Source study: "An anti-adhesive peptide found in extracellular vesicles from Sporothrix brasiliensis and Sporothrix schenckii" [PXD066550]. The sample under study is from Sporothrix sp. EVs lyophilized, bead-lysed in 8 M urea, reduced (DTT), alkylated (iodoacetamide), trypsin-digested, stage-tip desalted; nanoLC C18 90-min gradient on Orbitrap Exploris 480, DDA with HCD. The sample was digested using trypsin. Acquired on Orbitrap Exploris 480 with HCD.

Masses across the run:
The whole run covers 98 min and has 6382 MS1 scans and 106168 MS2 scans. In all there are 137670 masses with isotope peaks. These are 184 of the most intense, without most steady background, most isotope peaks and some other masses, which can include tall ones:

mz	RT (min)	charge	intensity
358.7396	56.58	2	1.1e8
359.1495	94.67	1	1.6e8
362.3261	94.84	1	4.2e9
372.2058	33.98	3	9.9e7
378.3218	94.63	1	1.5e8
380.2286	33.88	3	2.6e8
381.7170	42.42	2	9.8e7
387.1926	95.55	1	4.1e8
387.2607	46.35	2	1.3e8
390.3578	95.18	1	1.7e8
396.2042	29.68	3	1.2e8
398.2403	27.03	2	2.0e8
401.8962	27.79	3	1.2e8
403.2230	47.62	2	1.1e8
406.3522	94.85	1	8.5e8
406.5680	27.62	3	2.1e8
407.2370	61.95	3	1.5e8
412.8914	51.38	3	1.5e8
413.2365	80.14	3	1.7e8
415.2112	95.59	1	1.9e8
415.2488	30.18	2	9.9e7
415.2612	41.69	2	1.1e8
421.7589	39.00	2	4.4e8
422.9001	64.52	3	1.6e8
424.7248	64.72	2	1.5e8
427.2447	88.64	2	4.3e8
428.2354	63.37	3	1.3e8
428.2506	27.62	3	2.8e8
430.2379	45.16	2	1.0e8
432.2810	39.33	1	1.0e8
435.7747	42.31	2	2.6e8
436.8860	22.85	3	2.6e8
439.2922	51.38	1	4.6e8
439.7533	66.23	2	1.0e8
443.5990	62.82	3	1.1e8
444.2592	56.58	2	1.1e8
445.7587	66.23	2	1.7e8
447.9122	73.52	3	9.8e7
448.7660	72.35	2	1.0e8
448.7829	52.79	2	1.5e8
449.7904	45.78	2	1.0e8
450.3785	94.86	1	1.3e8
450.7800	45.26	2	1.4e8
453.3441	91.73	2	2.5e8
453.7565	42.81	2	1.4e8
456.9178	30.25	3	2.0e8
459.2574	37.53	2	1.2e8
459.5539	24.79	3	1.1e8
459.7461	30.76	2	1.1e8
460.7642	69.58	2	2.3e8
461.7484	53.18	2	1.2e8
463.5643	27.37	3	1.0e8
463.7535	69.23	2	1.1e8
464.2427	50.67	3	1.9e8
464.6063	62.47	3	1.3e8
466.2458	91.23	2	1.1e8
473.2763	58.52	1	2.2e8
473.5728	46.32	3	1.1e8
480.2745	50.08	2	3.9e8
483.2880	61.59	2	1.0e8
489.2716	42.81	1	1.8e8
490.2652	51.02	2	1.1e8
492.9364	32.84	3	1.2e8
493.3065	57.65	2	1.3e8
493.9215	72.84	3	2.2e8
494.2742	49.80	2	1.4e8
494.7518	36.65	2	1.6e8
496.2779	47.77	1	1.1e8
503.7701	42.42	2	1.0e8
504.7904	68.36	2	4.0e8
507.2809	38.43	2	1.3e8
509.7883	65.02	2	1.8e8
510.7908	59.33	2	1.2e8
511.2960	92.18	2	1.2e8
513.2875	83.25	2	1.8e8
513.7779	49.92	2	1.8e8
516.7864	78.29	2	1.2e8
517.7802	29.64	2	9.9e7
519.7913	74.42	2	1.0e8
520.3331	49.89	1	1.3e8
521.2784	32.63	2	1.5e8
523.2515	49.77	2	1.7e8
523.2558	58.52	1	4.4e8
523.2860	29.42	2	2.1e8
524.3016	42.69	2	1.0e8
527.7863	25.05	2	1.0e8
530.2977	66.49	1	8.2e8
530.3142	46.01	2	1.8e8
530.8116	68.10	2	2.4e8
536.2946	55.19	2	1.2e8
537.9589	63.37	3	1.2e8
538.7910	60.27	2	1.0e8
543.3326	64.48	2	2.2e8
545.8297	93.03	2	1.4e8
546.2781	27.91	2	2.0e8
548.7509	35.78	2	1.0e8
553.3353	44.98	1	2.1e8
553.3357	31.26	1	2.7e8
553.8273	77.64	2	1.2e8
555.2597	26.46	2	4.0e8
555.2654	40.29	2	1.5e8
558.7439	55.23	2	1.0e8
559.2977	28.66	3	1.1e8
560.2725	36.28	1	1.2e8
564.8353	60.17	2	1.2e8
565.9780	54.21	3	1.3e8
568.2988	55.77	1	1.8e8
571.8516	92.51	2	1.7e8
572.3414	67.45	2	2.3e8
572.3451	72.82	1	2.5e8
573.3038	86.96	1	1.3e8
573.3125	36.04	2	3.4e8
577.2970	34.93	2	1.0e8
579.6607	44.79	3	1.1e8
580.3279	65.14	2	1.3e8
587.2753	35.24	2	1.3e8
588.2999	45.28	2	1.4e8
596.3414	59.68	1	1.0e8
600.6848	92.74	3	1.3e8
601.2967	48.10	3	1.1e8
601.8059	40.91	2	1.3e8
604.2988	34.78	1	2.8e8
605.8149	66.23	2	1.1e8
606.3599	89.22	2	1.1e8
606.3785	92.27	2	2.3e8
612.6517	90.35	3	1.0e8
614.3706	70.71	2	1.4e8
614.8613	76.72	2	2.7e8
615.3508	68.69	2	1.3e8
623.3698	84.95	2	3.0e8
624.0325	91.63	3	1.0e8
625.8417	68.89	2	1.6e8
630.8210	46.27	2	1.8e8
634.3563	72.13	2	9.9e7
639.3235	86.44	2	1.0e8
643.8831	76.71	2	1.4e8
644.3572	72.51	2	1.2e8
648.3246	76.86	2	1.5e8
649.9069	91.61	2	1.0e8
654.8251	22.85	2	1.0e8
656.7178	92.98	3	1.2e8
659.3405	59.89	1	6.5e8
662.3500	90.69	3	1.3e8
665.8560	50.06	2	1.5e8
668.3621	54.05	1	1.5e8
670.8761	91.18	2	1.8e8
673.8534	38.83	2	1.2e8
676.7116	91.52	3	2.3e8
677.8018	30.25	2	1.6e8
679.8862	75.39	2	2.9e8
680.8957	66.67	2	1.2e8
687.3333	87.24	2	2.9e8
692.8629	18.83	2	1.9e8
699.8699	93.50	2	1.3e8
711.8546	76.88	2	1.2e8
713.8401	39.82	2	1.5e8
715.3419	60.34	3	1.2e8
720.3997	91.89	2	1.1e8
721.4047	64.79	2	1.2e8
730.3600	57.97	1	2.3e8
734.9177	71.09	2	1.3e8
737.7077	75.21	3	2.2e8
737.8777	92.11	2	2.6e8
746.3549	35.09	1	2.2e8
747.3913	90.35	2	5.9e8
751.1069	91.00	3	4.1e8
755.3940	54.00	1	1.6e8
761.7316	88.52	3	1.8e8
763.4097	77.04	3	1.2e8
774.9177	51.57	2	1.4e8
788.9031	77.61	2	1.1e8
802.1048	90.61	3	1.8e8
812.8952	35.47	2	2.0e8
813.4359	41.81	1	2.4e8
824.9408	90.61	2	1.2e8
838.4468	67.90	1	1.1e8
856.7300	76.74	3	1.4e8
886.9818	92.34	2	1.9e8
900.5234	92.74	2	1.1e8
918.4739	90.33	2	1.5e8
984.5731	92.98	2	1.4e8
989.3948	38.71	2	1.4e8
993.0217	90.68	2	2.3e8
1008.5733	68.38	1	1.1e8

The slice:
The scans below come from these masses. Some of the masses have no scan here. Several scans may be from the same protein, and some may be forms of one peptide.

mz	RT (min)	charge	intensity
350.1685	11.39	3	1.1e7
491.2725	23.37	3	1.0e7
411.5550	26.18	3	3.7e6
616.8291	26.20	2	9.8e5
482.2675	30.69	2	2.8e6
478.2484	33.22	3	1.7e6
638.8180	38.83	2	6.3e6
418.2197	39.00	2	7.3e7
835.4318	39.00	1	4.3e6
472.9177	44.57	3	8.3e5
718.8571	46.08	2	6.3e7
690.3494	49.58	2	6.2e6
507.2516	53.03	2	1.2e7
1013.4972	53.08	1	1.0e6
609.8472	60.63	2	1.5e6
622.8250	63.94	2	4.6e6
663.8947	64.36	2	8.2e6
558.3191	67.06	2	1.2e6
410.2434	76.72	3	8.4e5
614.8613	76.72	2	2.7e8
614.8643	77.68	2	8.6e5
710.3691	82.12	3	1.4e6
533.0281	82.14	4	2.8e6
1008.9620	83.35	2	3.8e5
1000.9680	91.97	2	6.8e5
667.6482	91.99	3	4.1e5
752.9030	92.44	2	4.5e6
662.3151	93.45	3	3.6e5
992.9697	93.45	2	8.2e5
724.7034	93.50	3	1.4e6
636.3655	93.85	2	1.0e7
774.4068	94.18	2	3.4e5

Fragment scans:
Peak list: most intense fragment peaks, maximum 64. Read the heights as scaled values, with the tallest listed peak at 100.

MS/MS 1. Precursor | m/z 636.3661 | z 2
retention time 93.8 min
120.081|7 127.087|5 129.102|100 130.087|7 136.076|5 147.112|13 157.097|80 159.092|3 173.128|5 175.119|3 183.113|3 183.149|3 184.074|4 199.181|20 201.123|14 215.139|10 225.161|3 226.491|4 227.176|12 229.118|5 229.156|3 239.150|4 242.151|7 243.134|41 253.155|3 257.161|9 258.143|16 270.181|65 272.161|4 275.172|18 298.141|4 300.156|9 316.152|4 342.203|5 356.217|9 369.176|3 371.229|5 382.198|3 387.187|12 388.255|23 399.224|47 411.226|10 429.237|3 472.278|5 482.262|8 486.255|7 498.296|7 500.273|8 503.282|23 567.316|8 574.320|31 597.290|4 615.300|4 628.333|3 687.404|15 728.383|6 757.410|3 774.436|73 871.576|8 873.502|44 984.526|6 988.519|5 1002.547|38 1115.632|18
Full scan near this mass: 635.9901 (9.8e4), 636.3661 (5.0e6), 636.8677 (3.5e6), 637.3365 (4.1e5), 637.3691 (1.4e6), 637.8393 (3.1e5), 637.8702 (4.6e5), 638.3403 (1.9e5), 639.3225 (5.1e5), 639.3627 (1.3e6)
Best match: (+43.01)-IIEVSLADLQK
Certainty: 85%
Other possibilities: none of these (prob. 15%)
Protein: Small ribosomal subunit protein eS1 (RPS1, A0ABP0AYB4, Sporothrix eucalyptigena)
Fragment matches: {"a(1)": 129.10, "b(1)": 157.10, "y(7)": 774.44, "b(2)": 270.18, "b(3)": 399.22, "y(8)": 873.50, "int. IE": 243.13, "y(9)": 1002.55, "y(5)": 574.32, "y(4)": 503.28, "y(3)": 388.26, "y(10)": 1115.63, "y(2)": 275.17, "y(2)-NH3": 258.14, "y(6)": 687.40, "int. SL": 201.12, "y(1)": 147.11, "int. SLAD": 387.19, "int. IE-CO": 215.14, "int. LAD": 300.16, "y(2)-H2O": 257.16, "b(5)-H2O": 567.32, "int. LQ": 242.15, "b(4)": 498.30, "y(4)-NH3": 486.26, "y(1)-NH3": 130.09, "int. EV": 229.12, "a(3)": 371.23, "int. IEV": 342.20, "int. SL-CO": 173.13, "int. EVS-H2O": 298.14, "int. EVS": 316.15, "int. SLA": 272.16, "y(7)-NH3": 757.41, "int. SL-H2O": 183.11, "int. IEVS": 429.24}

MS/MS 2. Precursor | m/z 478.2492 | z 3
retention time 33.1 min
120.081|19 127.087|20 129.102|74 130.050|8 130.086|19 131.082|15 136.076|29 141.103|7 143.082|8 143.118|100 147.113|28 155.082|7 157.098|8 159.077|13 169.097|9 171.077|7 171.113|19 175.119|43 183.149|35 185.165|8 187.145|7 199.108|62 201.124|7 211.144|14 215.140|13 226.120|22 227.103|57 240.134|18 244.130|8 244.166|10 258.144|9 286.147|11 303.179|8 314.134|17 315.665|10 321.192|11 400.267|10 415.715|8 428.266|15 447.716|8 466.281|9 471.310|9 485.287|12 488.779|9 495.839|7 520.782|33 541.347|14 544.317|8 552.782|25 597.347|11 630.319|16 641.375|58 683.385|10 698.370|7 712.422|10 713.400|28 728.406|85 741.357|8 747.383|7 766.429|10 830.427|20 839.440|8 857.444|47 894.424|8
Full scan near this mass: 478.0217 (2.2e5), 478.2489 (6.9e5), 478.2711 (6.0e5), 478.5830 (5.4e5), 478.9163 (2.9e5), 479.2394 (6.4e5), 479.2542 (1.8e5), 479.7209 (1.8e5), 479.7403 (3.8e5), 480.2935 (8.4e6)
Best match: GISAPIM(+15.99)M(+15.99)EAPKR
Certainty: 99%
Protein: Solute carrier family 25 (Mitochondrial 2-oxodicarboxylate transporter), member 21 (SEUCBS140593_004252, A0ABP0BLN5, Sporothrix eucalyptigena)
Fragment matches: {"a(2)": 143.12, "y(1)": 175.12, "y(9)-CH4SO++": 520.78, "y(9)++": 552.78, "b(2)": 171.11, "b(3)-H2O": 240.13, "y(6)-CH4SO": 683.39, "y(3)": 400.27, "b(3)": 258.14, "y(7)": 894.42, "y(7)-CH4SO++": 415.72, "y(7)++": 447.72, "y(6)": 747.38}

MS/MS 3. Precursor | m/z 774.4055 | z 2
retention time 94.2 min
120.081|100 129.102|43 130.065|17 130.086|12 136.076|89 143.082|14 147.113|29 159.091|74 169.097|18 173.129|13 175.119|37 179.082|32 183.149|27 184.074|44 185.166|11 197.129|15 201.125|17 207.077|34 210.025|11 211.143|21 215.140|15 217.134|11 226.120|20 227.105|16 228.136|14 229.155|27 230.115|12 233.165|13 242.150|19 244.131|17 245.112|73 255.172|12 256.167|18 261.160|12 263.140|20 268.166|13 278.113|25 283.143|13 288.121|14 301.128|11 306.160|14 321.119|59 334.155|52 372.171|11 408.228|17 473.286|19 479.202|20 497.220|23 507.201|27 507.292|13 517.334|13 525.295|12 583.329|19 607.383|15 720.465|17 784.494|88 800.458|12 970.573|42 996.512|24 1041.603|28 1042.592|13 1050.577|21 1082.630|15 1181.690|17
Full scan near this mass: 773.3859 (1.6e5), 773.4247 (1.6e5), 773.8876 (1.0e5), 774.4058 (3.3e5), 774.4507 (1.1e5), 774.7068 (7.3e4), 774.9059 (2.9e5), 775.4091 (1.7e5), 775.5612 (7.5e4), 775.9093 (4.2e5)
Best match: (+43.01)-YNWAWPAVGTVLK
Certainty: 85%
Other possibilities: none of these (prob. 15%)
Protein: Solute carrier family 25 (Mitochondrial 2-oxodicarboxylate transporter), member 21 (SEUCBS140593_004252, A0ABP0BLN5, Sporothrix eucalyptigena)
Fragment matches: {"Imm-Y": 136.08, "y(8)": 784.49, "Imm-W": 159.09, "b(2)": 321.12, "y(1)-H2O": 129.10, "y(9)": 970.57, "b(1)": 207.08, "a(1)": 179.08, "y(1)": 147.11, "y(10)": 1041.60, "b(3)": 507.20, "a(3)": 479.20, "int. AVG": 228.14, "y(5)": 517.33, "int. PAV": 268.17, "y(1)-NH3": 130.09}

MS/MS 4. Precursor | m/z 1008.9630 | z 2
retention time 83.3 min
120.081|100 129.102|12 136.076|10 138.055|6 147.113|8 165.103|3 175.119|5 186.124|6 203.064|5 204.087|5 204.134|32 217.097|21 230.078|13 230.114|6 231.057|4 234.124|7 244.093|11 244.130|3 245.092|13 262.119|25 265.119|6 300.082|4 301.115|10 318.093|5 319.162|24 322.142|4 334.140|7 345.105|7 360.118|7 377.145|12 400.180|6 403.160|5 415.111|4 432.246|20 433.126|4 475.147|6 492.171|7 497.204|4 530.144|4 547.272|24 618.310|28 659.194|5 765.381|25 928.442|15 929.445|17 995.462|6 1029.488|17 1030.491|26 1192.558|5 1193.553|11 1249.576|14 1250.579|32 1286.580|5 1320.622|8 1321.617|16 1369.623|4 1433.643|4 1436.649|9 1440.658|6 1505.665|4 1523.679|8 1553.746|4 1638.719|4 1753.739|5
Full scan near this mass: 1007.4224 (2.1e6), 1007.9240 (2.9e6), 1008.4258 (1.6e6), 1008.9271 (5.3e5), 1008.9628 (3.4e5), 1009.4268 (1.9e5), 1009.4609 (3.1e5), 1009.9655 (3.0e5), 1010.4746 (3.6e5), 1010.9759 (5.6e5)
Best match: NEGVLAM(+15.99)YQGLESTM(+15.99)WR
Certainty: 90%
Protein: Solute carrier family 25 (Mitochondrial 2-oxodicarboxylate transporter), member 21 (SEUCBS140593_004252, A0ABP0BLN5, Sporothrix eucalyptigena)
Fragment matches: {"b(12)": 1321.62, "b(2)": 244.09, "b(3)": 301.12, "Imm-Y": 136.08, "y(8)": 995.46, "y(12)-CH4SO": 1440.66, "b(4)": 400.18, "b(11)": 1192.56, "y(10)": 1286.58, "y(1)": 175.12, "y(11)-CH4SO": 1369.62, "y(11)": 1433.64, "b(15)-H2O": 1638.72, "y(13)-CH4SO": 1553.75}

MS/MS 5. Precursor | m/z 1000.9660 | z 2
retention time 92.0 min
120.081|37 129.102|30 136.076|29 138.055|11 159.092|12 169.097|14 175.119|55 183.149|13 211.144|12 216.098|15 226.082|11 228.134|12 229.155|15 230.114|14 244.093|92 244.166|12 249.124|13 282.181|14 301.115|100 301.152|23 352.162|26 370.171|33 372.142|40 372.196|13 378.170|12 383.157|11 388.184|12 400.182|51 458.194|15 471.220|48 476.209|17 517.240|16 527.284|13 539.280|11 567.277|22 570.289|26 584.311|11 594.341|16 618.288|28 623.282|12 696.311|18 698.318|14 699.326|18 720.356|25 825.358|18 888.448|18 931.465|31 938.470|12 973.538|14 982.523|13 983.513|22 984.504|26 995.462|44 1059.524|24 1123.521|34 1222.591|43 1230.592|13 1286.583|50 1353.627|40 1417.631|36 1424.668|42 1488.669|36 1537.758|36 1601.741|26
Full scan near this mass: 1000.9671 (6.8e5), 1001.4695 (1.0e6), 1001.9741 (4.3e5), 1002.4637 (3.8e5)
Against scan 4, the neutral mass is about 15.99 Da lighter. The peaks in common include scan 4's b(2), b(3), b(4), y(1), y(8) and y(10). Moved by the same mass: that scan's y(11) to 1417.63.
Best match: NEGVLAMYQGLESTM(+15.99)WR
Certainty: 99%
Protein: Solute carrier family 25 (Mitochondrial 2-oxodicarboxylate transporter), member 21 (SEUCBS140593_004252, A0ABP0BLN5, Sporothrix eucalyptigena)
Fragment matches: {"b(3)": 301.12, "b(2)": 244.09, "y(1)": 175.12, "b(4)": 400.18, "y(10)": 1286.58, "y(8)": 995.46, "y(10)-CH4SO": 1222.59, "y(12)-CH4SO": 1424.67, "y(11)-CH4SO": 1353.63, "y(12)": 1488.67, "y(13)-CH4SO": 1537.76, "y(11)": 1417.63, "y(9)": 1123.52, "y(8)-CH4SO": 931.47, "Imm-Y": 136.08, "y(13)": 1601.74, "y(9)-CH4SO": 1059.52, "b(6)-NH3": 567.28, "y(5)": 696.31, "y(6)": 825.36, "a(2)": 216.10, "b(7)-NH3": 698.32, "Imm-W": 159.09, "b(2)-H2O": 226.08, "b(4)-NH3": 383.16, "b(6)": 584.31}

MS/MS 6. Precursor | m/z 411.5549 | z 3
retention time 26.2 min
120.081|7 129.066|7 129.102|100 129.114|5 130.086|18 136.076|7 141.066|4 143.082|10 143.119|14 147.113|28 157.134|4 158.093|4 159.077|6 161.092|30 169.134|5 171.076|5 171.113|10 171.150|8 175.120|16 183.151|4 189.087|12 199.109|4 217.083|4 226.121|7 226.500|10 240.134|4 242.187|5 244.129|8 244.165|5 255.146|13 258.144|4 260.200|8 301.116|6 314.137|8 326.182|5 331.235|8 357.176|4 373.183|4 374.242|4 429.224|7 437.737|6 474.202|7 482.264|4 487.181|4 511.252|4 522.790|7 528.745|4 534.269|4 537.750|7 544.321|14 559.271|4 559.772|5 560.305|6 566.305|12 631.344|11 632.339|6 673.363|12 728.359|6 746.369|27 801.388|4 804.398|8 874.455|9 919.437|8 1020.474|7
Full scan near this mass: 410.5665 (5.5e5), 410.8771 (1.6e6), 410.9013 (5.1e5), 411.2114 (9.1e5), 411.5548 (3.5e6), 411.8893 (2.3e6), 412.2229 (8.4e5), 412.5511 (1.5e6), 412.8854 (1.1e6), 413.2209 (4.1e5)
Best match: TSGLKN(+0.98)ANDALK
Certainty: 99%
Protein: Small ribosomal subunit protein eS1 (RPS1, A0ABP0AYB4, Sporothrix eucalyptigena)
Fragment matches: {"y(1)-H2O": 129.10, "a(2)": 161.09, "y(1)": 147.11, "y(7)": 746.37, "y(1)-NH3": 130.09, "b(2)": 189.09, "y(11)++": 566.31, "y(6)": 631.34, "y(3)": 331.24, "y(2)": 260.20, "y(8)-NH3++": 429.22, "y(10)++": 522.79, "y(5)": 560.31, "y(8)++": 437.74, "int. N(+0.98)AN": 301.12, "y(7)-H2O": 728.36, "b(2)-H2O": 171.08, "y(2)-H2O": 242.19, "int. SGL": 258.14, "int. SGL-H2O": 240.13}

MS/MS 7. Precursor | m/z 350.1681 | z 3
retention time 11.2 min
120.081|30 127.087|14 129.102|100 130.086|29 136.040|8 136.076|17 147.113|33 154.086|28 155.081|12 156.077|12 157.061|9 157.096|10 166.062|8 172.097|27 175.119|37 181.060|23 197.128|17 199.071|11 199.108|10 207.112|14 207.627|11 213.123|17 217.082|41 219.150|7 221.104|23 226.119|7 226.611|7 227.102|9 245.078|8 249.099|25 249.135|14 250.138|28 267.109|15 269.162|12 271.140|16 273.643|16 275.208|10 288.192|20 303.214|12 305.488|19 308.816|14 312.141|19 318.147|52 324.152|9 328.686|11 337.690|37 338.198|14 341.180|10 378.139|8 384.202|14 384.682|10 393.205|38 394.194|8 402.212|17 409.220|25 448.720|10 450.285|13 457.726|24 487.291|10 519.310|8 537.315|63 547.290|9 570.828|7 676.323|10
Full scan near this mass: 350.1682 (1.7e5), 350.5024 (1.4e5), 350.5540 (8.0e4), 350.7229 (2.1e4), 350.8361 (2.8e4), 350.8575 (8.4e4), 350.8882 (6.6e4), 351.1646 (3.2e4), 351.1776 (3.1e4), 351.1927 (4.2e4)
Best match: DEEHSFRK isolated at M+1
Certainty: 99%
Protein: Small ribosomal subunit protein eS1 (RPS1, A0ABP0AYB4, Sporothrix eucalyptigena)
Fragment matches: {"y(1)-H2O": 129.10, "y(4)": 537.32, "a(2)": 217.08, "y(6)-H2O++": 393.21, "y(5)++": 337.69, "y(1)": 147.11, "Imm-F": 120.08, "y(1)-NH3": 130.09, "y(7)-H2O++": 457.73, "y(6)++": 402.21, "y(3)": 450.29, "y(2)": 303.21, "y(4)++": 269.16, "y(5)-H2O++": 328.69, "b(2)": 245.08, "y(4)-H2O": 519.31}

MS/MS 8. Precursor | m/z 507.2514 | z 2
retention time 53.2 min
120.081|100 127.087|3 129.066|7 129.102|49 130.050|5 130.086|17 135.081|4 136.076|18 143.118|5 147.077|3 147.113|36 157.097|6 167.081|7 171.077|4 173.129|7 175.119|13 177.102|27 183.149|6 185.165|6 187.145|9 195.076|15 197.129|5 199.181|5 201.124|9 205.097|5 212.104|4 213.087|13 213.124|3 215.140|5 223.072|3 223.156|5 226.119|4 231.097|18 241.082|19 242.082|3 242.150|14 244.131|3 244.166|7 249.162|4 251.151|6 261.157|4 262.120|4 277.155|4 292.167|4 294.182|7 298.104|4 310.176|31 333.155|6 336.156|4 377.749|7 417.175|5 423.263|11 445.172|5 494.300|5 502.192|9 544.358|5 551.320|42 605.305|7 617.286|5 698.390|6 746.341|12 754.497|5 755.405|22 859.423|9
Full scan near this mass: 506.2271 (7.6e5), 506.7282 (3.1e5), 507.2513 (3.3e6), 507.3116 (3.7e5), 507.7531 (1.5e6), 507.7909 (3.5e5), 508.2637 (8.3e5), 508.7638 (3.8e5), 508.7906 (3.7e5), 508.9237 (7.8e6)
Best match: EEGFGALYK
Certainty: 99%
Protein: Solute carrier family 25 (Mitochondrial 2-oxodicarboxylate transporter), member 21 (SEUCBS140593_004252, A0ABP0BLN5, Sporothrix eucalyptigena)
Fragment matches: {"Imm-F": 120.08, "y(1)-H2O": 129.10, "y(5)": 551.32, "y(1)": 147.11, "y(2)": 310.18, "int. GF-CO": 177.10, "y(7)": 755.41, "b(2)-H2O": 241.08, "Imm-Y": 136.08, "a(2)": 231.10, "y(1)-NH3": 130.09, "int. GAL": 242.15, "y(3)": 423.26, "b(5)-H2O": 502.19, "int. GA": 129.07, "int. GFGA": 333.16, "y(6)": 698.39, "y(4)": 494.30, "b(4)-H2O": 445.17, "int. GF": 205.10, "int. LY-CO": 249.16, "y(2)-H2O": 292.17, "int. GFG": 262.12, "int. LY": 277.16, "b(3)-H2O": 298.10}

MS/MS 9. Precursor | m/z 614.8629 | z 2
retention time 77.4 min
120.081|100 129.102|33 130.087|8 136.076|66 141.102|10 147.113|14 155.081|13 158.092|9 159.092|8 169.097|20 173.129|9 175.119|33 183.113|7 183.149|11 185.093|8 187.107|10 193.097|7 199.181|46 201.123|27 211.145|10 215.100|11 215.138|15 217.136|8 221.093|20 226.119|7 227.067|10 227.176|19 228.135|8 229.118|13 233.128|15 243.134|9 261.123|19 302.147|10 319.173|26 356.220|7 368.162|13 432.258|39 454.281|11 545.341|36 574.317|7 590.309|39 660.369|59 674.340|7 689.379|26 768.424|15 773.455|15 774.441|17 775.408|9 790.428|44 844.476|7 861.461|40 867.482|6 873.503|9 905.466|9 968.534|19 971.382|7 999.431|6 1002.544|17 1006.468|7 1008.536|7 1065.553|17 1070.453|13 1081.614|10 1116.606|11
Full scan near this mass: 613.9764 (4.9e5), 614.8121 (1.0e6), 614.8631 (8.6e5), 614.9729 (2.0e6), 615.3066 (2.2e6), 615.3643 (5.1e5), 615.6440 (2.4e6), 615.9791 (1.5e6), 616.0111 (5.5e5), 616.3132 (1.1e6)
Against scan 1, this peptide measures about 43.01 Da lighter. The peaks in common include scan 1's y(1), y(5), y(7), y(8) and y(9). Moved by the same mass: that scan's b(2) to 227.18, b(3) to 356.22.
Best match: IIEVSLADLQK
Certainty: 90%
Protein: Small ribosomal subunit protein eS1 (RPS1, A0ABP0AYB4, Sporothrix eucalyptigena)
Fragment matches: {"a(2)": 199.18, "y(1)-H2O": 129.10, "b(2)": 227.18, "y(7)": 774.44, "y(9)": 1002.54, "y(1)": 147.11, "y(8)": 873.50, "y(1)-NH3": 130.09, "b(3)": 356.22, "y(5)": 574.32}

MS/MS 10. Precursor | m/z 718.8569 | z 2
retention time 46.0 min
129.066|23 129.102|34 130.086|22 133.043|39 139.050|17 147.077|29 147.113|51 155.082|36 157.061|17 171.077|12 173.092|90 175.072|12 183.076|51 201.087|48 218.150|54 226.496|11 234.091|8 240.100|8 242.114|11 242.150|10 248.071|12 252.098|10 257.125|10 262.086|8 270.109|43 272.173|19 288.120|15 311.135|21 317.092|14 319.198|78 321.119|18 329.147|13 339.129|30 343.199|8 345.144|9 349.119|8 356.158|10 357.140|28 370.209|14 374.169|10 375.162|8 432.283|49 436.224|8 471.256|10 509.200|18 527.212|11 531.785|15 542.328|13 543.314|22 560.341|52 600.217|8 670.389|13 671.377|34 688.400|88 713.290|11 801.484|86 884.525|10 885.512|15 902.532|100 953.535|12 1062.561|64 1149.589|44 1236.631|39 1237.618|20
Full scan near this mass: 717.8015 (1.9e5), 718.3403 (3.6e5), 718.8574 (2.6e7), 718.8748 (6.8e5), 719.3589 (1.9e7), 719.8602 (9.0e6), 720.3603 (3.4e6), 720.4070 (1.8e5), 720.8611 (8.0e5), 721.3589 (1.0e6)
Best match: EASSC(+57.02)TLQQLTAK
Certainty: 99%
Protein: a variant or close relative of Small ribosomal subunit protein eS1 (RPS1, A0ABP0AYB4, Sporothrix eucalyptigena)
Fragment matches: {"y(8)": 902.53, "a(2)": 173.09, "y(6)": 688.40, "y(7)": 801.48, "y(3)": 319.20, "y(9)": 1062.56, "y(2)": 218.15, "y(5)": 560.34, "y(1)": 147.11, "b(2)-H2O": 183.08, "y(4)": 432.28, "b(2)": 201.09, "y(10)": 1149.59, "b(3)-H2O": 270.11, "y(11)": 1236.63, "Imm-C(cam)": 133.04, "y(6)-NH3": 671.38, "y(1)-H2O": 129.10, "int. SS-CO": 147.08, "b(4)-H2O": 357.14, "y(5)-NH3": 543.31, "y(1)-NH3": 130.09, "int. SS-H2O": 157.06, "b(3)": 288.12, "y(8)-NH3": 885.51, "y(9)++": 531.79, "int. LQQ": 370.21, "y(5)-H2O": 542.33, "y(6)-H2O": 670.39, "int. SS": 175.07, "int. SC(+57.02)": 248.07, "y(8)-H2O": 884.53, "int. TLQQ": 471.26, "int. LQ": 242.15, "int. QQ": 257.13, "int. TLQ": 343.20, "int. C(+57.02)T": 262.09, "int. C(+57.02)T-CO": 234.09, "int. SC(+57.02)T": 349.12}

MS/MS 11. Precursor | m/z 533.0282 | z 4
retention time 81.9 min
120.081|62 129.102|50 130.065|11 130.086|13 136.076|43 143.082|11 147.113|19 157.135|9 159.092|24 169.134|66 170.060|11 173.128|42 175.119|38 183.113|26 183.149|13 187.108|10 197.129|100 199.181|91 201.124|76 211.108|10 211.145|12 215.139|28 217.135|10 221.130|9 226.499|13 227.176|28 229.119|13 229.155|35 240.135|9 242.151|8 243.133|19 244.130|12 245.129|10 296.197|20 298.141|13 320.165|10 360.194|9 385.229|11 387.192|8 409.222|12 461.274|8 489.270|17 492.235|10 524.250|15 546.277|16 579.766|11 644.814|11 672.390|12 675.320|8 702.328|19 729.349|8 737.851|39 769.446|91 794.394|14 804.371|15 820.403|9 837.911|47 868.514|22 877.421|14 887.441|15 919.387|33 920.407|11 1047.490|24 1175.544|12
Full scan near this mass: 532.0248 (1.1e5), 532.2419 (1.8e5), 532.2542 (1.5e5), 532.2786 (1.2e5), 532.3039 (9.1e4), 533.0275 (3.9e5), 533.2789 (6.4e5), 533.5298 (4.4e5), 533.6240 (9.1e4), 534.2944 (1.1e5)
Best match: IIEVSLADLQKDEEHSFR
Certainty: 99%
Protein: Small ribosomal subunit protein eS1 (RPS1, A0ABP0AYB4, Sporothrix eucalyptigena)
Fragment matches: {"a(2)": 199.18, "Imm-F": 120.08, "y(14)++": 837.91, "y(12)++": 737.85, "y(1)": 175.12, "y(7)": 919.39, "b(2)": 227.18, "y(8)": 1047.49, "y(11)++": 702.33, "y(4)": 546.28, "y(6)": 804.37, "y(15)++": 887.44, "y(8)++": 524.25, "y(13)++": 794.39, "y(9)": 1175.54, "y(3)": 409.22, "y(10)++": 644.81, "y(9)-NH3++": 579.77, "y(12)+++": 492.24, "y(12)-NH3++": 729.35, "y(5)": 675.32}

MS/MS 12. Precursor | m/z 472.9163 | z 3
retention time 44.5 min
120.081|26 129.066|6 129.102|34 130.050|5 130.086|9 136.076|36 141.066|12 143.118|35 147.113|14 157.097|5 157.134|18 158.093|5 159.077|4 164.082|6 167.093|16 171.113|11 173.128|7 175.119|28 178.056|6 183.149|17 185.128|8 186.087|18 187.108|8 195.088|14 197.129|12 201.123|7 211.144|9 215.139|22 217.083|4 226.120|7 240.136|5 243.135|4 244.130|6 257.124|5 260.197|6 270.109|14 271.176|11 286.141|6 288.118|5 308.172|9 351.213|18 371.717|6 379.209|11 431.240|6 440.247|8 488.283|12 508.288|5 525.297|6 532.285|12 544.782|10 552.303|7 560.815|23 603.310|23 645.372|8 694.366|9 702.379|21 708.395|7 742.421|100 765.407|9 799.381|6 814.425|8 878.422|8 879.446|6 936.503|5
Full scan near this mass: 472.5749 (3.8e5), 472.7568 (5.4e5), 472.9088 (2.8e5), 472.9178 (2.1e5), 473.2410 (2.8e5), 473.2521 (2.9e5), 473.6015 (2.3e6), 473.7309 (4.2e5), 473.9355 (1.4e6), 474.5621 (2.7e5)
Against scan 2, the neutral mass is about 16.00 Da lighter. Recurring here: that scan's b(2) and y(1). Moved by the same mass, divided by the ion's charge: that scan's y(7) to 878.42, y(9)++ to 544.78.
Best match: GISAPIMM(+15.99)EAPKR
Certainty: 55%
Other possibilities: GISAPIM(+15.99)MEAPKR (prob. 30%)
Protein: Solute carrier family 25 (Mitochondrial 2-oxodicarboxylate transporter), member 21 (SEUCBS140593_004252, A0ABP0BLN5, Sporothrix eucalyptigena)
Fragment matches, assuming the first: {"a(2)": 143.12, "y(1)": 175.12, "b(2)": 171.11, "y(9)++": 544.78, "y(7)-CH4SO": 814.43, "y(7)": 878.42, "b(8)-H2O": 799.38, "b(3)-H2O": 240.14, "y(1)-NH3": 158.09}
Likely also present: GGAIALGHPLGATGAR/3 at m/z 473.60, with b(3) 186.09, y(6) 532.29, y(7) 645.37, y(8) 742.42, y(10) 936.50

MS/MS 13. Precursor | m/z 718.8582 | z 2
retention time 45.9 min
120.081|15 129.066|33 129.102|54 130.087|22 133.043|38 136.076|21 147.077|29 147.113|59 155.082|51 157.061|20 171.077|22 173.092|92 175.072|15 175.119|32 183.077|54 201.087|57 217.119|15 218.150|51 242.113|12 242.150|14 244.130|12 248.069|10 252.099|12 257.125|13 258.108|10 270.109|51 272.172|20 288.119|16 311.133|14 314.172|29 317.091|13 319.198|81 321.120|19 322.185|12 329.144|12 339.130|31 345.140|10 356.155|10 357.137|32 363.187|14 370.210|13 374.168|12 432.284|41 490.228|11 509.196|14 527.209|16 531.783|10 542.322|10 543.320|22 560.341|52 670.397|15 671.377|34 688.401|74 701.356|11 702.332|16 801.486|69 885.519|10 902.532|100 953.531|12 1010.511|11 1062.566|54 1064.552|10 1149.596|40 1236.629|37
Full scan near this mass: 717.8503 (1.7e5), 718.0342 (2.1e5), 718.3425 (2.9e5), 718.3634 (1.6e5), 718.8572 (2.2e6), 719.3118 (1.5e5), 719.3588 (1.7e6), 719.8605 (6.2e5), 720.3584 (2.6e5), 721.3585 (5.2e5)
The same precursor as scan 10 and at about the same time. The peaks in common include that scan's y(5), y(6), y(7), y(8), y(9), y(9)++, y(10) and y(11).
Best match: EASSC(+57.02)TLQQLTAK
Certainty: 99%
Protein: a variant or close relative of Small ribosomal subunit protein eS1 (RPS1, A0ABP0AYB4, Sporothrix eucalyptigena)
Fragment matches: {"y(8)": 902.53, "a(2)": 173.09, "y(3)": 319.20, "y(6)": 688.40, "y(7)": 801.49, "y(1)": 147.11, "b(2)": 201.09, "y(1)-H2O": 129.10, "y(9)": 1062.57, "b(2)-H2O": 183.08, "y(5)": 560.34, "b(3)-H2O": 270.11, "y(2)": 218.15, "y(4)": 432.28, "y(10)": 1149.60, "Imm-C(cam)": 133.04, "y(11)": 1236.63, "y(6)-NH3": 671.38, "b(4)-H2O": 357.14, "int. SS-CO": 147.08, "y(5)-NH3": 543.32, "y(1)-NH3": 130.09, "int. SS-H2O": 157.06, "b(3)": 288.12, "int. SS": 175.07, "int. LQ": 242.15, "int. QQ": 257.13, "int. LQQ": 370.21, "int. SC(+57.02)": 248.07, "y(9)++": 531.78}

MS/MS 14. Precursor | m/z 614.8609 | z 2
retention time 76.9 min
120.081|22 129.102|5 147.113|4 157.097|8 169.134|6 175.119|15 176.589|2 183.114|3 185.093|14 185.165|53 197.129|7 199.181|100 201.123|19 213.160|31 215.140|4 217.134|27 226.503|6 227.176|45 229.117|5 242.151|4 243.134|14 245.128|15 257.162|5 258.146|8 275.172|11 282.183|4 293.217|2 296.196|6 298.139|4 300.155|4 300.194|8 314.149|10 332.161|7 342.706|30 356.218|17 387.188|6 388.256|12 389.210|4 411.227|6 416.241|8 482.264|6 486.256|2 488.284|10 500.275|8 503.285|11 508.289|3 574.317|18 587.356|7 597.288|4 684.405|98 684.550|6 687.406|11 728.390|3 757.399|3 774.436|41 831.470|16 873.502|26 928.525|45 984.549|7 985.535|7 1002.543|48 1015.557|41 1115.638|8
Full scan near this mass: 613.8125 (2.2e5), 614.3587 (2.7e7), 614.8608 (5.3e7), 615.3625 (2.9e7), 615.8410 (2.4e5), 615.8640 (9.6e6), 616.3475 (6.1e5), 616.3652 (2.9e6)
The same precursor as scan 9. Recurring here: that scan's b(2), b(3), y(1), y(5), y(7), y(8) and y(9).
Best match: IIEVSLADLQK
Certainty: 99%
Protein: Small ribosomal subunit protein eS1 (RPS1, A0ABP0AYB4, Sporothrix eucalyptigena)
Fragment matches: {"a(2)": 199.18, "y(9)": 1002.54, "b(2)": 227.18, "y(7)": 774.44, "y(8)": 873.50, "y(5)": 574.32, "b(3)": 356.22, "y(3)": 388.26, "y(2)": 275.17, "y(4)": 503.29, "y(6)": 687.41, "y(10)": 1115.64, "y(2)-NH3": 258.15, "int. VSL": 300.19, "y(9)-H2O": 984.55, "y(9)-NH3": 985.54, "int. SLAD": 387.19, "y(2)-H2O": 257.16, "y(1)-H2O": 129.10, "int. LAD": 300.16, "y(1)": 147.11, "int. VSL-H2O": 282.18, "y(7)-NH3": 757.40, "y(4)-NH3": 486.26}

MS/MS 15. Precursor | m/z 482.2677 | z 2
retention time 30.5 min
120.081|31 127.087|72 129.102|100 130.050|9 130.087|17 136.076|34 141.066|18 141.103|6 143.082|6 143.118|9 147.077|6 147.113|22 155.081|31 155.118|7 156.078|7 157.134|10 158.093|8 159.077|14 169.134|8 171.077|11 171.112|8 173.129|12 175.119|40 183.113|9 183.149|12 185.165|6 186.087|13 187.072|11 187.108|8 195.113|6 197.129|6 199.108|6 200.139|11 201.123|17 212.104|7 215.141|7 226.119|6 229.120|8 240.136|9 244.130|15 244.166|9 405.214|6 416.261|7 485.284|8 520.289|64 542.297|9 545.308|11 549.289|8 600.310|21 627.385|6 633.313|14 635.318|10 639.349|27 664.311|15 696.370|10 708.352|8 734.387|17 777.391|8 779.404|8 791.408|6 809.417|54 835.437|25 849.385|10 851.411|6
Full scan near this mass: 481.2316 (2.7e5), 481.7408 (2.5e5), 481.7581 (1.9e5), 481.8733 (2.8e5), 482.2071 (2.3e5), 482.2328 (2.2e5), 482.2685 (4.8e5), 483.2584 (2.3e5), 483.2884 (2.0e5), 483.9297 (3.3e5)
Best match: KTVDPFTR
Certainty: 99%
Protein: Small ribosomal subunit protein eS1 (RPS1, A0ABP0AYB4, Sporothrix eucalyptigena)
Fragment matches: {"y(4)": 520.29, "y(1)": 175.12, "Imm-F": 120.08, "y(7)": 835.44, "y(6)": 734.39, "y(5)": 635.32, "y(1)-NH3": 158.09}

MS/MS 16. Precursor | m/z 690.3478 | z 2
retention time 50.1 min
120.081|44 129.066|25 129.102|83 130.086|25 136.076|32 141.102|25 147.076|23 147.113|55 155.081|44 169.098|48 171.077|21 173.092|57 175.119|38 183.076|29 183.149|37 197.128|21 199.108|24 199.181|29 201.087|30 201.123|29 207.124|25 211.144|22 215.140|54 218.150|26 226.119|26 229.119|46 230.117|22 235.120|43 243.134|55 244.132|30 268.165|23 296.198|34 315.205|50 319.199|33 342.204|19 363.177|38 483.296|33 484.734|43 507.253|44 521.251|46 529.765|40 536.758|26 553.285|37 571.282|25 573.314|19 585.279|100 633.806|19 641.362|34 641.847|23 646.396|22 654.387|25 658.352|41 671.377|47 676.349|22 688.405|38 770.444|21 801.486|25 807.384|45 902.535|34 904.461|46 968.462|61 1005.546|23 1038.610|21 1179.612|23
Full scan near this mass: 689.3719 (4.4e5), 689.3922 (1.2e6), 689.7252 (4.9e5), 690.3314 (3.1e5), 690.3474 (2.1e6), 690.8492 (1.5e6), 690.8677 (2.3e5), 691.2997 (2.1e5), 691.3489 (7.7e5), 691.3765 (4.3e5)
Against scan 10, this peptide measures about 57.02 Da lighter. Shared peaks include scan 10's b(2), y(1), y(2), y(3), y(6), y(7) and y(8). Moved by the same mass: scan 10's y(9) to 1005.55, y(11) to 1179.61.
Best match: EASSCTLQQLTAK
Certainty: 99%
Protein: a variant or close relative of Small ribosomal subunit protein eS1 (RPS1, A0ABP0AYB4, Sporothrix eucalyptigena)
Fragment matches: {"y(1)-H2O": 129.10, "a(2)": 173.09, "y(1)": 147.11, "y(6)-NH3": 671.38, "y(6)": 688.41, "y(8)": 902.54, "int. LQQL": 483.30, "y(3)": 319.20, "b(2)": 201.09, "y(2)-NH3": 201.12, "b(2)-H2O": 183.08, "y(2)": 218.15, "y(1)-NH3": 130.09, "y(7)": 801.49, "y(9)": 1005.55, "y(11)": 1179.61}

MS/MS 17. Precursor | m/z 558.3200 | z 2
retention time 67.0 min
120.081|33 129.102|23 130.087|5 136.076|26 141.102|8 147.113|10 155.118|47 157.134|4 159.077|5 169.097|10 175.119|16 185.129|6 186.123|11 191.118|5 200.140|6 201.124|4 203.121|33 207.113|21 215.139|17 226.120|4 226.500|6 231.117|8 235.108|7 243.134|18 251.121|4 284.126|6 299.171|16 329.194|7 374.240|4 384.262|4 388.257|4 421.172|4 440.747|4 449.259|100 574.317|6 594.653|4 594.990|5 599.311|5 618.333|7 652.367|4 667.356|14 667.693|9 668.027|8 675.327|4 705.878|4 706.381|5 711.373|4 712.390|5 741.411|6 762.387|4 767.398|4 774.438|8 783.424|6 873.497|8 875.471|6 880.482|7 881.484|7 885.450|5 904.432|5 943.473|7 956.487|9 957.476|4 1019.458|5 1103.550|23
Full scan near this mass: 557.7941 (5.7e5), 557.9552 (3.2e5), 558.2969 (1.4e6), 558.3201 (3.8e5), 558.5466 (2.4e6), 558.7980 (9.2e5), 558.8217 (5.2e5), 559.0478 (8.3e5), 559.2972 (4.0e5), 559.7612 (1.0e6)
Against scan 14, the neutral mass is about 113.08 Da lighter. Recurring here: scan 14's y(1), y(3), y(5), y(7) and y(8). Moved by the same mass: that scan's b(3) to 243.13 (b(2) here).
Best match: IEVSLADLQK
Certainty: 75%
Other possibilities: none of these (prob. 25%)
Protein: Small ribosomal subunit protein eS1 (RPS1, A0ABP0AYB4, Sporothrix eucalyptigena), if the peptide is right
Fragment matches: {"y(1)-H2O": 129.10, "b(2)": 243.13, "a(2)": 215.14, "y(1)": 147.11, "y(7)": 774.44, "y(8)": 873.50, "y(5)": 574.32, "y(1)-NH3": 130.09, "y(3)": 388.26}

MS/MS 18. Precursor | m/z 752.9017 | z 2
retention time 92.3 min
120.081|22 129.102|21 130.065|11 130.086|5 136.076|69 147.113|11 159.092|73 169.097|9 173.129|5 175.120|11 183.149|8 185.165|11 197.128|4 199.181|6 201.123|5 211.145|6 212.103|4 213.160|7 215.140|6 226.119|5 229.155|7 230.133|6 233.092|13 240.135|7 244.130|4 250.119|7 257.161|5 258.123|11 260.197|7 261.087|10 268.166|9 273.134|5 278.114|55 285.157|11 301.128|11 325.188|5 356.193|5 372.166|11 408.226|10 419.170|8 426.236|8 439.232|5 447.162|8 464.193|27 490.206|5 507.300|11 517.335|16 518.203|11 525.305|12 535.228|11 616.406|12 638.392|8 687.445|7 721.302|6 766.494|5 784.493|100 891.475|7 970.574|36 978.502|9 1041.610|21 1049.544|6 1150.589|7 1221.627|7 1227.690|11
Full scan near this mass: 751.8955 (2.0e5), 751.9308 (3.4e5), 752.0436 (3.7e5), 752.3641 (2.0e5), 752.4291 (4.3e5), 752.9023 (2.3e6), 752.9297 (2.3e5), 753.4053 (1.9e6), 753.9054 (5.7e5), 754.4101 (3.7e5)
Compared with scan 3, the neutral mass is about 43.01 Da lighter. Shared peaks include that scan's y(1), y(5), y(8), y(9) and y(10). Shifted by that mass: that scan's b(2) to 278.11, b(3) to 464.19.
Best match: YNWAWPAVGTVLK
Certainty: 99%
Protein: Solute carrier family 25 (Mitochondrial 2-oxodicarboxylate transporter), member 21 (SEUCBS140593_004252, A0ABP0BLN5, Sporothrix eucalyptigena)
Fragment matches: {"y(8)": 784.49, "Imm-W": 159.09, "Imm-Y": 136.08, "b(2)": 278.11, "y(9)": 970.57, "b(3)": 464.19, "y(1)-H2O": 129.10, "y(10)": 1041.61, "y(5)": 517.34, "y(6)": 616.41, "int. PAVGTV": 525.31, "y(11)": 1227.69, "int. WA": 258.12, "int. NWA": 372.17, "b(4)": 535.23, "b(4)-NH3": 518.20, "int. VL-CO": 185.17, "int. NW": 301.13, "y(1)": 147.11, "b(2)-NH3": 261.09, "int. PAV": 268.17, "int. PA": 169.10, "int. PAVGT": 426.24, "b(3)-NH3": 447.16, "a(2)": 250.12, "y(7)": 687.45, "int. VL": 213.16, "y(2)": 260.20, "int. TV": 201.12, "int. NW-CO": 273.13, "int. TV-CO": 173.13, "int. PAVG": 325.19, "y(1)-NH3": 130.09}

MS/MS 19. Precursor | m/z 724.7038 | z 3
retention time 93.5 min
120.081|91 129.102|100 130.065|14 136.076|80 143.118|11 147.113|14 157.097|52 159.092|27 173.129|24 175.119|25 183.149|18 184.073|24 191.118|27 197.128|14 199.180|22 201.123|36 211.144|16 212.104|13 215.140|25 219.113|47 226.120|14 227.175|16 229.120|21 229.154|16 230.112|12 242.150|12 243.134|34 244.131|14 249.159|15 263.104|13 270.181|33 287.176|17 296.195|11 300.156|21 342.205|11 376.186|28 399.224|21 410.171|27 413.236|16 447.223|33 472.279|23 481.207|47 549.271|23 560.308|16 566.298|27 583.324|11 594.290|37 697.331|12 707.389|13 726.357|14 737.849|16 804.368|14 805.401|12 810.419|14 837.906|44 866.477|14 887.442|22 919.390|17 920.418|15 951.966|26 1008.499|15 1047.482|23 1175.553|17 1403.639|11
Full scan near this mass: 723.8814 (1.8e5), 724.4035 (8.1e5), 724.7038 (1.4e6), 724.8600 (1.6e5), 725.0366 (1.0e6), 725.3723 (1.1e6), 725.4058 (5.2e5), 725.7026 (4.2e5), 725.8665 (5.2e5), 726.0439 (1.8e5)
Relative to scan 11, the neutral mass is about 43.01 Da heavier. The peaks in common include that scan's y(1), y(6), y(7), y(8), y(9), y(12)++, y(14)++ and y(15)++. Moved by the same mass: scan 11's b(2) to 270.18.
Best match: (+43.01)-IIEVSLADLQKDEEHSFR
Certainty: 85%
Other possibilities: none of these (prob. 15%)
Protein: Small ribosomal subunit protein eS1 (RPS1, A0ABP0AYB4, Sporothrix eucalyptigena)
Fragment matches: {"a(1)": 129.10, "Imm-F": 120.08, "b(1)": 157.10, "y(14)++": 837.91, "b(2)": 270.18, "y(16)++": 951.97, "y(1)": 175.12, "y(8)": 1047.48, "y(15)++": 887.44, "b(3)": 399.22, "int. LAD": 300.16, "y(9)": 1175.55, "y(7)": 919.39, "int. LADL": 413.24, "y(12)++": 737.85, "y(17)++": 1008.50, "y(6)": 804.37, "b(14)-NH3++": 805.40, "y(11)": 1403.64}

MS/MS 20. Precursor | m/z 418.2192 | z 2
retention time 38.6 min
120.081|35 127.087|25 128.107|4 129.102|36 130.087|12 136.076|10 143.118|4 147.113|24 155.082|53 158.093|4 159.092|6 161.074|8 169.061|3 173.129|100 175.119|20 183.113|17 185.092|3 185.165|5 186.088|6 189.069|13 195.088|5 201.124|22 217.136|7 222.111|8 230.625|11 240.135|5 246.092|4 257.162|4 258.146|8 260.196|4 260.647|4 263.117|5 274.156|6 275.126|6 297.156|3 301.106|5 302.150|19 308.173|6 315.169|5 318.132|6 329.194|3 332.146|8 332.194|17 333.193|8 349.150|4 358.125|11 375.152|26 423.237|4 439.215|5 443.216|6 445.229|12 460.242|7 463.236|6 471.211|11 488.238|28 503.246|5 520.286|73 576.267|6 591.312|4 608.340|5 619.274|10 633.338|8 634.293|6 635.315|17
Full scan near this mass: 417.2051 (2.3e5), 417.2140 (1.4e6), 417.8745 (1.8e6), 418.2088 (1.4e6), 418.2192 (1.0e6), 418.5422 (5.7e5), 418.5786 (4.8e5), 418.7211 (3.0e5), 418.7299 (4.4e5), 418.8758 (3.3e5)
Relative to scan 15, the neutral mass is about 128.10 Da lighter. The peaks in common include that scan's y(1), y(4) and y(5).
Best match: TVDPFTR
Certainty: 90%
Protein: Small ribosomal subunit protein eS1 (RPS1, A0ABP0AYB4, Sporothrix eucalyptigena)
Fragment matches: {"a(2)": 173.13, "y(4)": 520.29, "Imm-F": 120.08, "b(2)": 201.12, "y(1)": 175.12, "b(2)-H2O": 183.11, "y(5)": 635.32, "y(1)-NH3": 158.09, "y(3)": 423.24, "y(4)++": 260.65}

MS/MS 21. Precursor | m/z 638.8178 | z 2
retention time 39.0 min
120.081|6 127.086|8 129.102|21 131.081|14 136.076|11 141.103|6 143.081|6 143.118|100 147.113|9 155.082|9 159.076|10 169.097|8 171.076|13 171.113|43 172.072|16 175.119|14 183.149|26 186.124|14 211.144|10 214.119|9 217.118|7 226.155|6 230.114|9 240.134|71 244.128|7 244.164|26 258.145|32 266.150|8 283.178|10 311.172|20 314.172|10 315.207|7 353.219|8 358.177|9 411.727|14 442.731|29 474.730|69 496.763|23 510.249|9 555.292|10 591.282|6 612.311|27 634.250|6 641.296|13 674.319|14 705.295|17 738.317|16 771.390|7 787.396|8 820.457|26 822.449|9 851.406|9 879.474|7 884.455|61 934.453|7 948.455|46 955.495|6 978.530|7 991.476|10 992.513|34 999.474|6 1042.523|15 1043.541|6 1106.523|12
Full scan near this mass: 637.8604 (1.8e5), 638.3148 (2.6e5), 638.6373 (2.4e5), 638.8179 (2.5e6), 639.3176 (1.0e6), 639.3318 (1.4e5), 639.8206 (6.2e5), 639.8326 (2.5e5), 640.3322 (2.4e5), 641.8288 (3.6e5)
Against scan 2, this peptide measures about 156.10 Da lighter. The peaks in common include that scan's b(2) and b(3). Shifted by that mass, divided by the ion's charge: scan 2's y(3) to 244.16 (y(2) here), y(6) to 591.28 (y(5) here), y(7) to 738.32 (y(6) here), y(9)++ to 474.73 (y(8)++ here).
Best match: GISAPIM(+15.99)M(+15.99)EAPK
Certainty: 99%
Protein: Solute carrier family 25 (Mitochondrial 2-oxodicarboxylate transporter), member 21 (SEUCBS140593_004252, A0ABP0BLN5, Sporothrix eucalyptigena)
Fragment matches: {"a(2)": 143.12, "b(3)-H2O": 240.13, "y(8)++": 474.73, "y(8)-CH4SO": 884.46, "y(8)": 948.46, "b(2)": 171.11, "b(3)": 258.15, "y(8)-CH4SO++": 442.73, "int. PI-CO": 183.15, "y(2)": 244.16, "y(1)-H2O": 129.10, "b(4)-H2O": 311.17, "int. PIM(+15.99)M(+15.99)EA": 705.30, "y(6)": 738.32, "y(10)-CH4SO": 1042.52, "y(6)-CH4SO": 674.32, "int. SA-CO": 131.08, "y(10)": 1106.52, "int. SA": 159.08, "int. PI": 211.14, "y(7)": 851.41, "y(9)++": 510.25, "y(1)": 147.11, "int. AP": 169.10, "y(3)": 315.21, "y(2)-H2O": 226.16, "y(9)-CH4SO": 955.50, "int. AP-CO": 141.10, "y(5)": 591.28}

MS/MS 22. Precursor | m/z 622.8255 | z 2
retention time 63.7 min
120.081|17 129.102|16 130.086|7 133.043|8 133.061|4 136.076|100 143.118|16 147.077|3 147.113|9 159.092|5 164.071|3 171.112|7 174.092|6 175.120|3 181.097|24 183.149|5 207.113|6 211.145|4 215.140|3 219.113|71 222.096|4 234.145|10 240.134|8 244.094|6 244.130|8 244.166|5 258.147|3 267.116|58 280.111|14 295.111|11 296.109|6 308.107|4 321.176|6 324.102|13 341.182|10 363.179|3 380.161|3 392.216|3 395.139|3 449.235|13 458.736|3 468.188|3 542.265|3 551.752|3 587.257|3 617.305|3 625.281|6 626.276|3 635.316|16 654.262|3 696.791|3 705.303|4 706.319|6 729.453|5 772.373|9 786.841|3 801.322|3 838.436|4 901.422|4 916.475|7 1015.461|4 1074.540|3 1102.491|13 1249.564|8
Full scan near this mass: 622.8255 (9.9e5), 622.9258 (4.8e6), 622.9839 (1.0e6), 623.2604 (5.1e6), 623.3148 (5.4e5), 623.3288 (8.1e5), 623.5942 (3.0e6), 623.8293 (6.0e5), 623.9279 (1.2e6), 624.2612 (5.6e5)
Against scan 21, this peptide measures about 31.98 Da lighter. Recurring here: that scan's b(2), b(3), y(1) and y(2). Shifted by that mass, divided by the ion's charge: scan 21's y(6) to 706.32, y(8) to 916.48, y(8)++ to 458.74, y(10) to 1074.54.
Best match: GISAPIMMEAPK
Certainty: 90%
Protein: Solute carrier family 25 (Mitochondrial 2-oxodicarboxylate transporter), member 21 (SEUCBS140593_004252, A0ABP0BLN5, Sporothrix eucalyptigena)
Fragment matches: {"y(1)-H2O": 129.10, "a(2)": 143.12, "y(1)": 147.11, "b(3)-H2O": 240.13, "y(8)": 916.48, "b(2)": 171.11, "y(1)-NH3": 130.09, "y(6)": 706.32, "y(2)": 244.17, "b(3)": 258.15, "y(8)++": 458.74, "y(10)": 1074.54}
Likely also present: YMYC(+57.02)FSNEHWGASSK/3 at m/z 622.92, with y(2) 234.15, b(2) 295.11, y(3) 321.18, y(4) 392.22, y(5) 449.24, y(6) 635.32, y(7) 772.37, y(8) 901.42, y(9) 1015.46, y(10) 1102.49, y(11) 1249.56

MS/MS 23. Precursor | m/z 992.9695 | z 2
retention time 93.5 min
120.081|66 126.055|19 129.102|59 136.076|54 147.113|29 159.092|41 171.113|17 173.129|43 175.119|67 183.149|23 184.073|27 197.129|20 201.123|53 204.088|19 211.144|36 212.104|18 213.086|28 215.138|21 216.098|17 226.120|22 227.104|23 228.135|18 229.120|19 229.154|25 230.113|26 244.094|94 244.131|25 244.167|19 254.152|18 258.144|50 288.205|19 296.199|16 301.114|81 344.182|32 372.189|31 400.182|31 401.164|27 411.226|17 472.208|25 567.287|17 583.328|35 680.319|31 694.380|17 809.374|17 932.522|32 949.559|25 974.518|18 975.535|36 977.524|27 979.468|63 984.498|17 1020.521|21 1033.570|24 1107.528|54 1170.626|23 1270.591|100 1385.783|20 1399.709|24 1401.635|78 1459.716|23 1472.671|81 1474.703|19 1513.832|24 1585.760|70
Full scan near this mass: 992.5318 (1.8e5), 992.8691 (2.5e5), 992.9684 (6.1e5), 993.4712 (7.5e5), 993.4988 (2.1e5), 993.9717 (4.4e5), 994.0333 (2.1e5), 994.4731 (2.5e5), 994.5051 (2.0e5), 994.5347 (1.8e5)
Relative to scan 5, the neutral mass is about 15.99 Da lighter. Shared peaks include that scan's b(2), b(3), b(4) and y(1). Shifted by that mass: scan 5's y(5) to 680.32, y(6) to 809.37, y(8) to 979.47, y(9) to 1107.53, y(10) to 1270.59.
Best match: NEGVLAMYQGLESTMWR
Certainty: 99%
Protein: Solute carrier family 25 (Mitochondrial 2-oxodicarboxylate transporter), member 21 (SEUCBS140593_004252, A0ABP0BLN5, Sporothrix eucalyptigena)
Fragment matches: {"y(10)": 1270.59, "b(2)": 244.09, "b(3)": 301.11, "y(12)": 1472.67, "y(11)": 1401.64, "y(13)": 1585.76, "y(1)": 175.12, "y(8)": 979.47, "Imm-Y": 136.08, "y(9)": 1107.53, "Imm-W": 159.09, "a(4)": 372.19, "b(4)": 400.18, "y(5)": 680.32, "y(6)": 809.37, "int. GL": 171.11, "a(2)": 216.10}

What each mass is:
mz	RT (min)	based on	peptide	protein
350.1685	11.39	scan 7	DEEHSFRK isolated at M+1	RPS1
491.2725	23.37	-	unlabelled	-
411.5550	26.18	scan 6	TSGLKN(+0.98)ANDALK	RPS1
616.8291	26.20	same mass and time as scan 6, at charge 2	TSGLKN(+0.98)ANDALK	RPS1
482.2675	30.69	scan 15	KTVDPFTR	RPS1
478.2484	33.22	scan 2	GISAPIM(+15.99)M(+15.99)EAPKR	Solute carrier family 25 (Mitochondrial 2-oxodicarboxylate transporter), member 21 (A0ABP0BLN5)
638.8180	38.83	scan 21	GISAPIM(+15.99)M(+15.99)EAPK	Solute carrier family 25 (Mitochondrial 2-oxodicarboxylate transporter), member 21 (A0ABP0BLN5)
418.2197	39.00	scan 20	TVDPFTR	RPS1
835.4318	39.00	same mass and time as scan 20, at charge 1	TVDPFTR	RPS1
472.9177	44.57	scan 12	GISAPIMM(+15.99)EAPKR (site uncertain)	Solute carrier family 25 (Mitochondrial 2-oxodicarboxylate transporter), member 21 (A0ABP0BLN5)
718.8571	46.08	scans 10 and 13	EASSC(+57.02)TLQQLTAK	a variant or close relative of RPS1
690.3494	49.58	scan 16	EASSCTLQQLTAK	a variant or close relative of RPS1
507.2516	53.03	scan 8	EEGFGALYK	Solute carrier family 25 (Mitochondrial 2-oxodicarboxylate transporter), member 21 (A0ABP0BLN5)
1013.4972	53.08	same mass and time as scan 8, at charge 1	EEGFGALYK	Solute carrier family 25 (Mitochondrial 2-oxodicarboxylate transporter), member 21 (A0ABP0BLN5)
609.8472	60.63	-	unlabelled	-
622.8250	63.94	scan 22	GISAPIMMEAPK	Solute carrier family 25 (Mitochondrial 2-oxodicarboxylate transporter), member 21 (A0ABP0BLN5)
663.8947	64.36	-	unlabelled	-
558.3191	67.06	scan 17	IEVSLADLQK (uncertain)	RPS1, if the peptide is right
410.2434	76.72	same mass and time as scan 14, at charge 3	IIEVSLADLQK	RPS1
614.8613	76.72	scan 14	IIEVSLADLQK	RPS1
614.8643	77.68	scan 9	IIEVSLADLQK	RPS1
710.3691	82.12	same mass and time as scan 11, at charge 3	IIEVSLADLQKDEEHSFR	RPS1
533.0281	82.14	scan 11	IIEVSLADLQKDEEHSFR	RPS1
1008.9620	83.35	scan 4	NEGVLAM(+15.99)YQGLESTM(+15.99)WR	Solute carrier family 25 (Mitochondrial 2-oxodicarboxylate transporter), member 21 (A0ABP0BLN5)
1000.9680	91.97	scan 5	NEGVLAMYQGLESTM(+15.99)WR	Solute carrier family 25 (Mitochondrial 2-oxodicarboxylate transporter), member 21 (A0ABP0BLN5)
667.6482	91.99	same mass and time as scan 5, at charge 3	NEGVLAMYQGLESTM(+15.99)WR	Solute carrier family 25 (Mitochondrial 2-oxodicarboxylate transporter), member 21 (A0ABP0BLN5)
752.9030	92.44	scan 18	YNWAWPAVGTVLK	Solute carrier family 25 (Mitochondrial 2-oxodicarboxylate transporter), member 21 (A0ABP0BLN5)
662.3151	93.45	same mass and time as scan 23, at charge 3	NEGVLAMYQGLESTMWR	Solute carrier family 25 (Mitochondrial 2-oxodicarboxylate transporter), member 21 (A0ABP0BLN5)
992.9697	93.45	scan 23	NEGVLAMYQGLESTMWR	Solute carrier family 25 (Mitochondrial 2-oxodicarboxylate transporter), member 21 (A0ABP0BLN5)
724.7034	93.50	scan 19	(+43.01)-IIEVSLADLQKDEEHSFR	RPS1
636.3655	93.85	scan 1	(+43.01)-IIEVSLADLQK	RPS1
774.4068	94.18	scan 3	(+43.01)-YNWAWPAVGTVLK	Solute carrier family 25 (Mitochondrial 2-oxodicarboxylate transporter), member 21 (A0ABP0BLN5)

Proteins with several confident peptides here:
- Scans 1, 6, 7, 9, 10, 11, 13, 14, 15, 16, 19 and 20: 7 peptides of Small ribosomal subunit protein eS1 (RPS1, A0ABP0AYB4, Sporothrix eucalyptigena) or of its close relatives. Scan 17 may belong here too.
- Scans 2, 3, 4, 5, 8, 12, 18, 21, 22 and 23: 5 peptides of Solute carrier family 25 (Mitochondrial 2-oxodicarboxylate transporter), member 21 (SEUCBS140593_004252, A0ABP0BLN5, Sporothrix eucalyptigena). These scans cover residues 71-83, 158-174 and 244-265 of its 300 residues.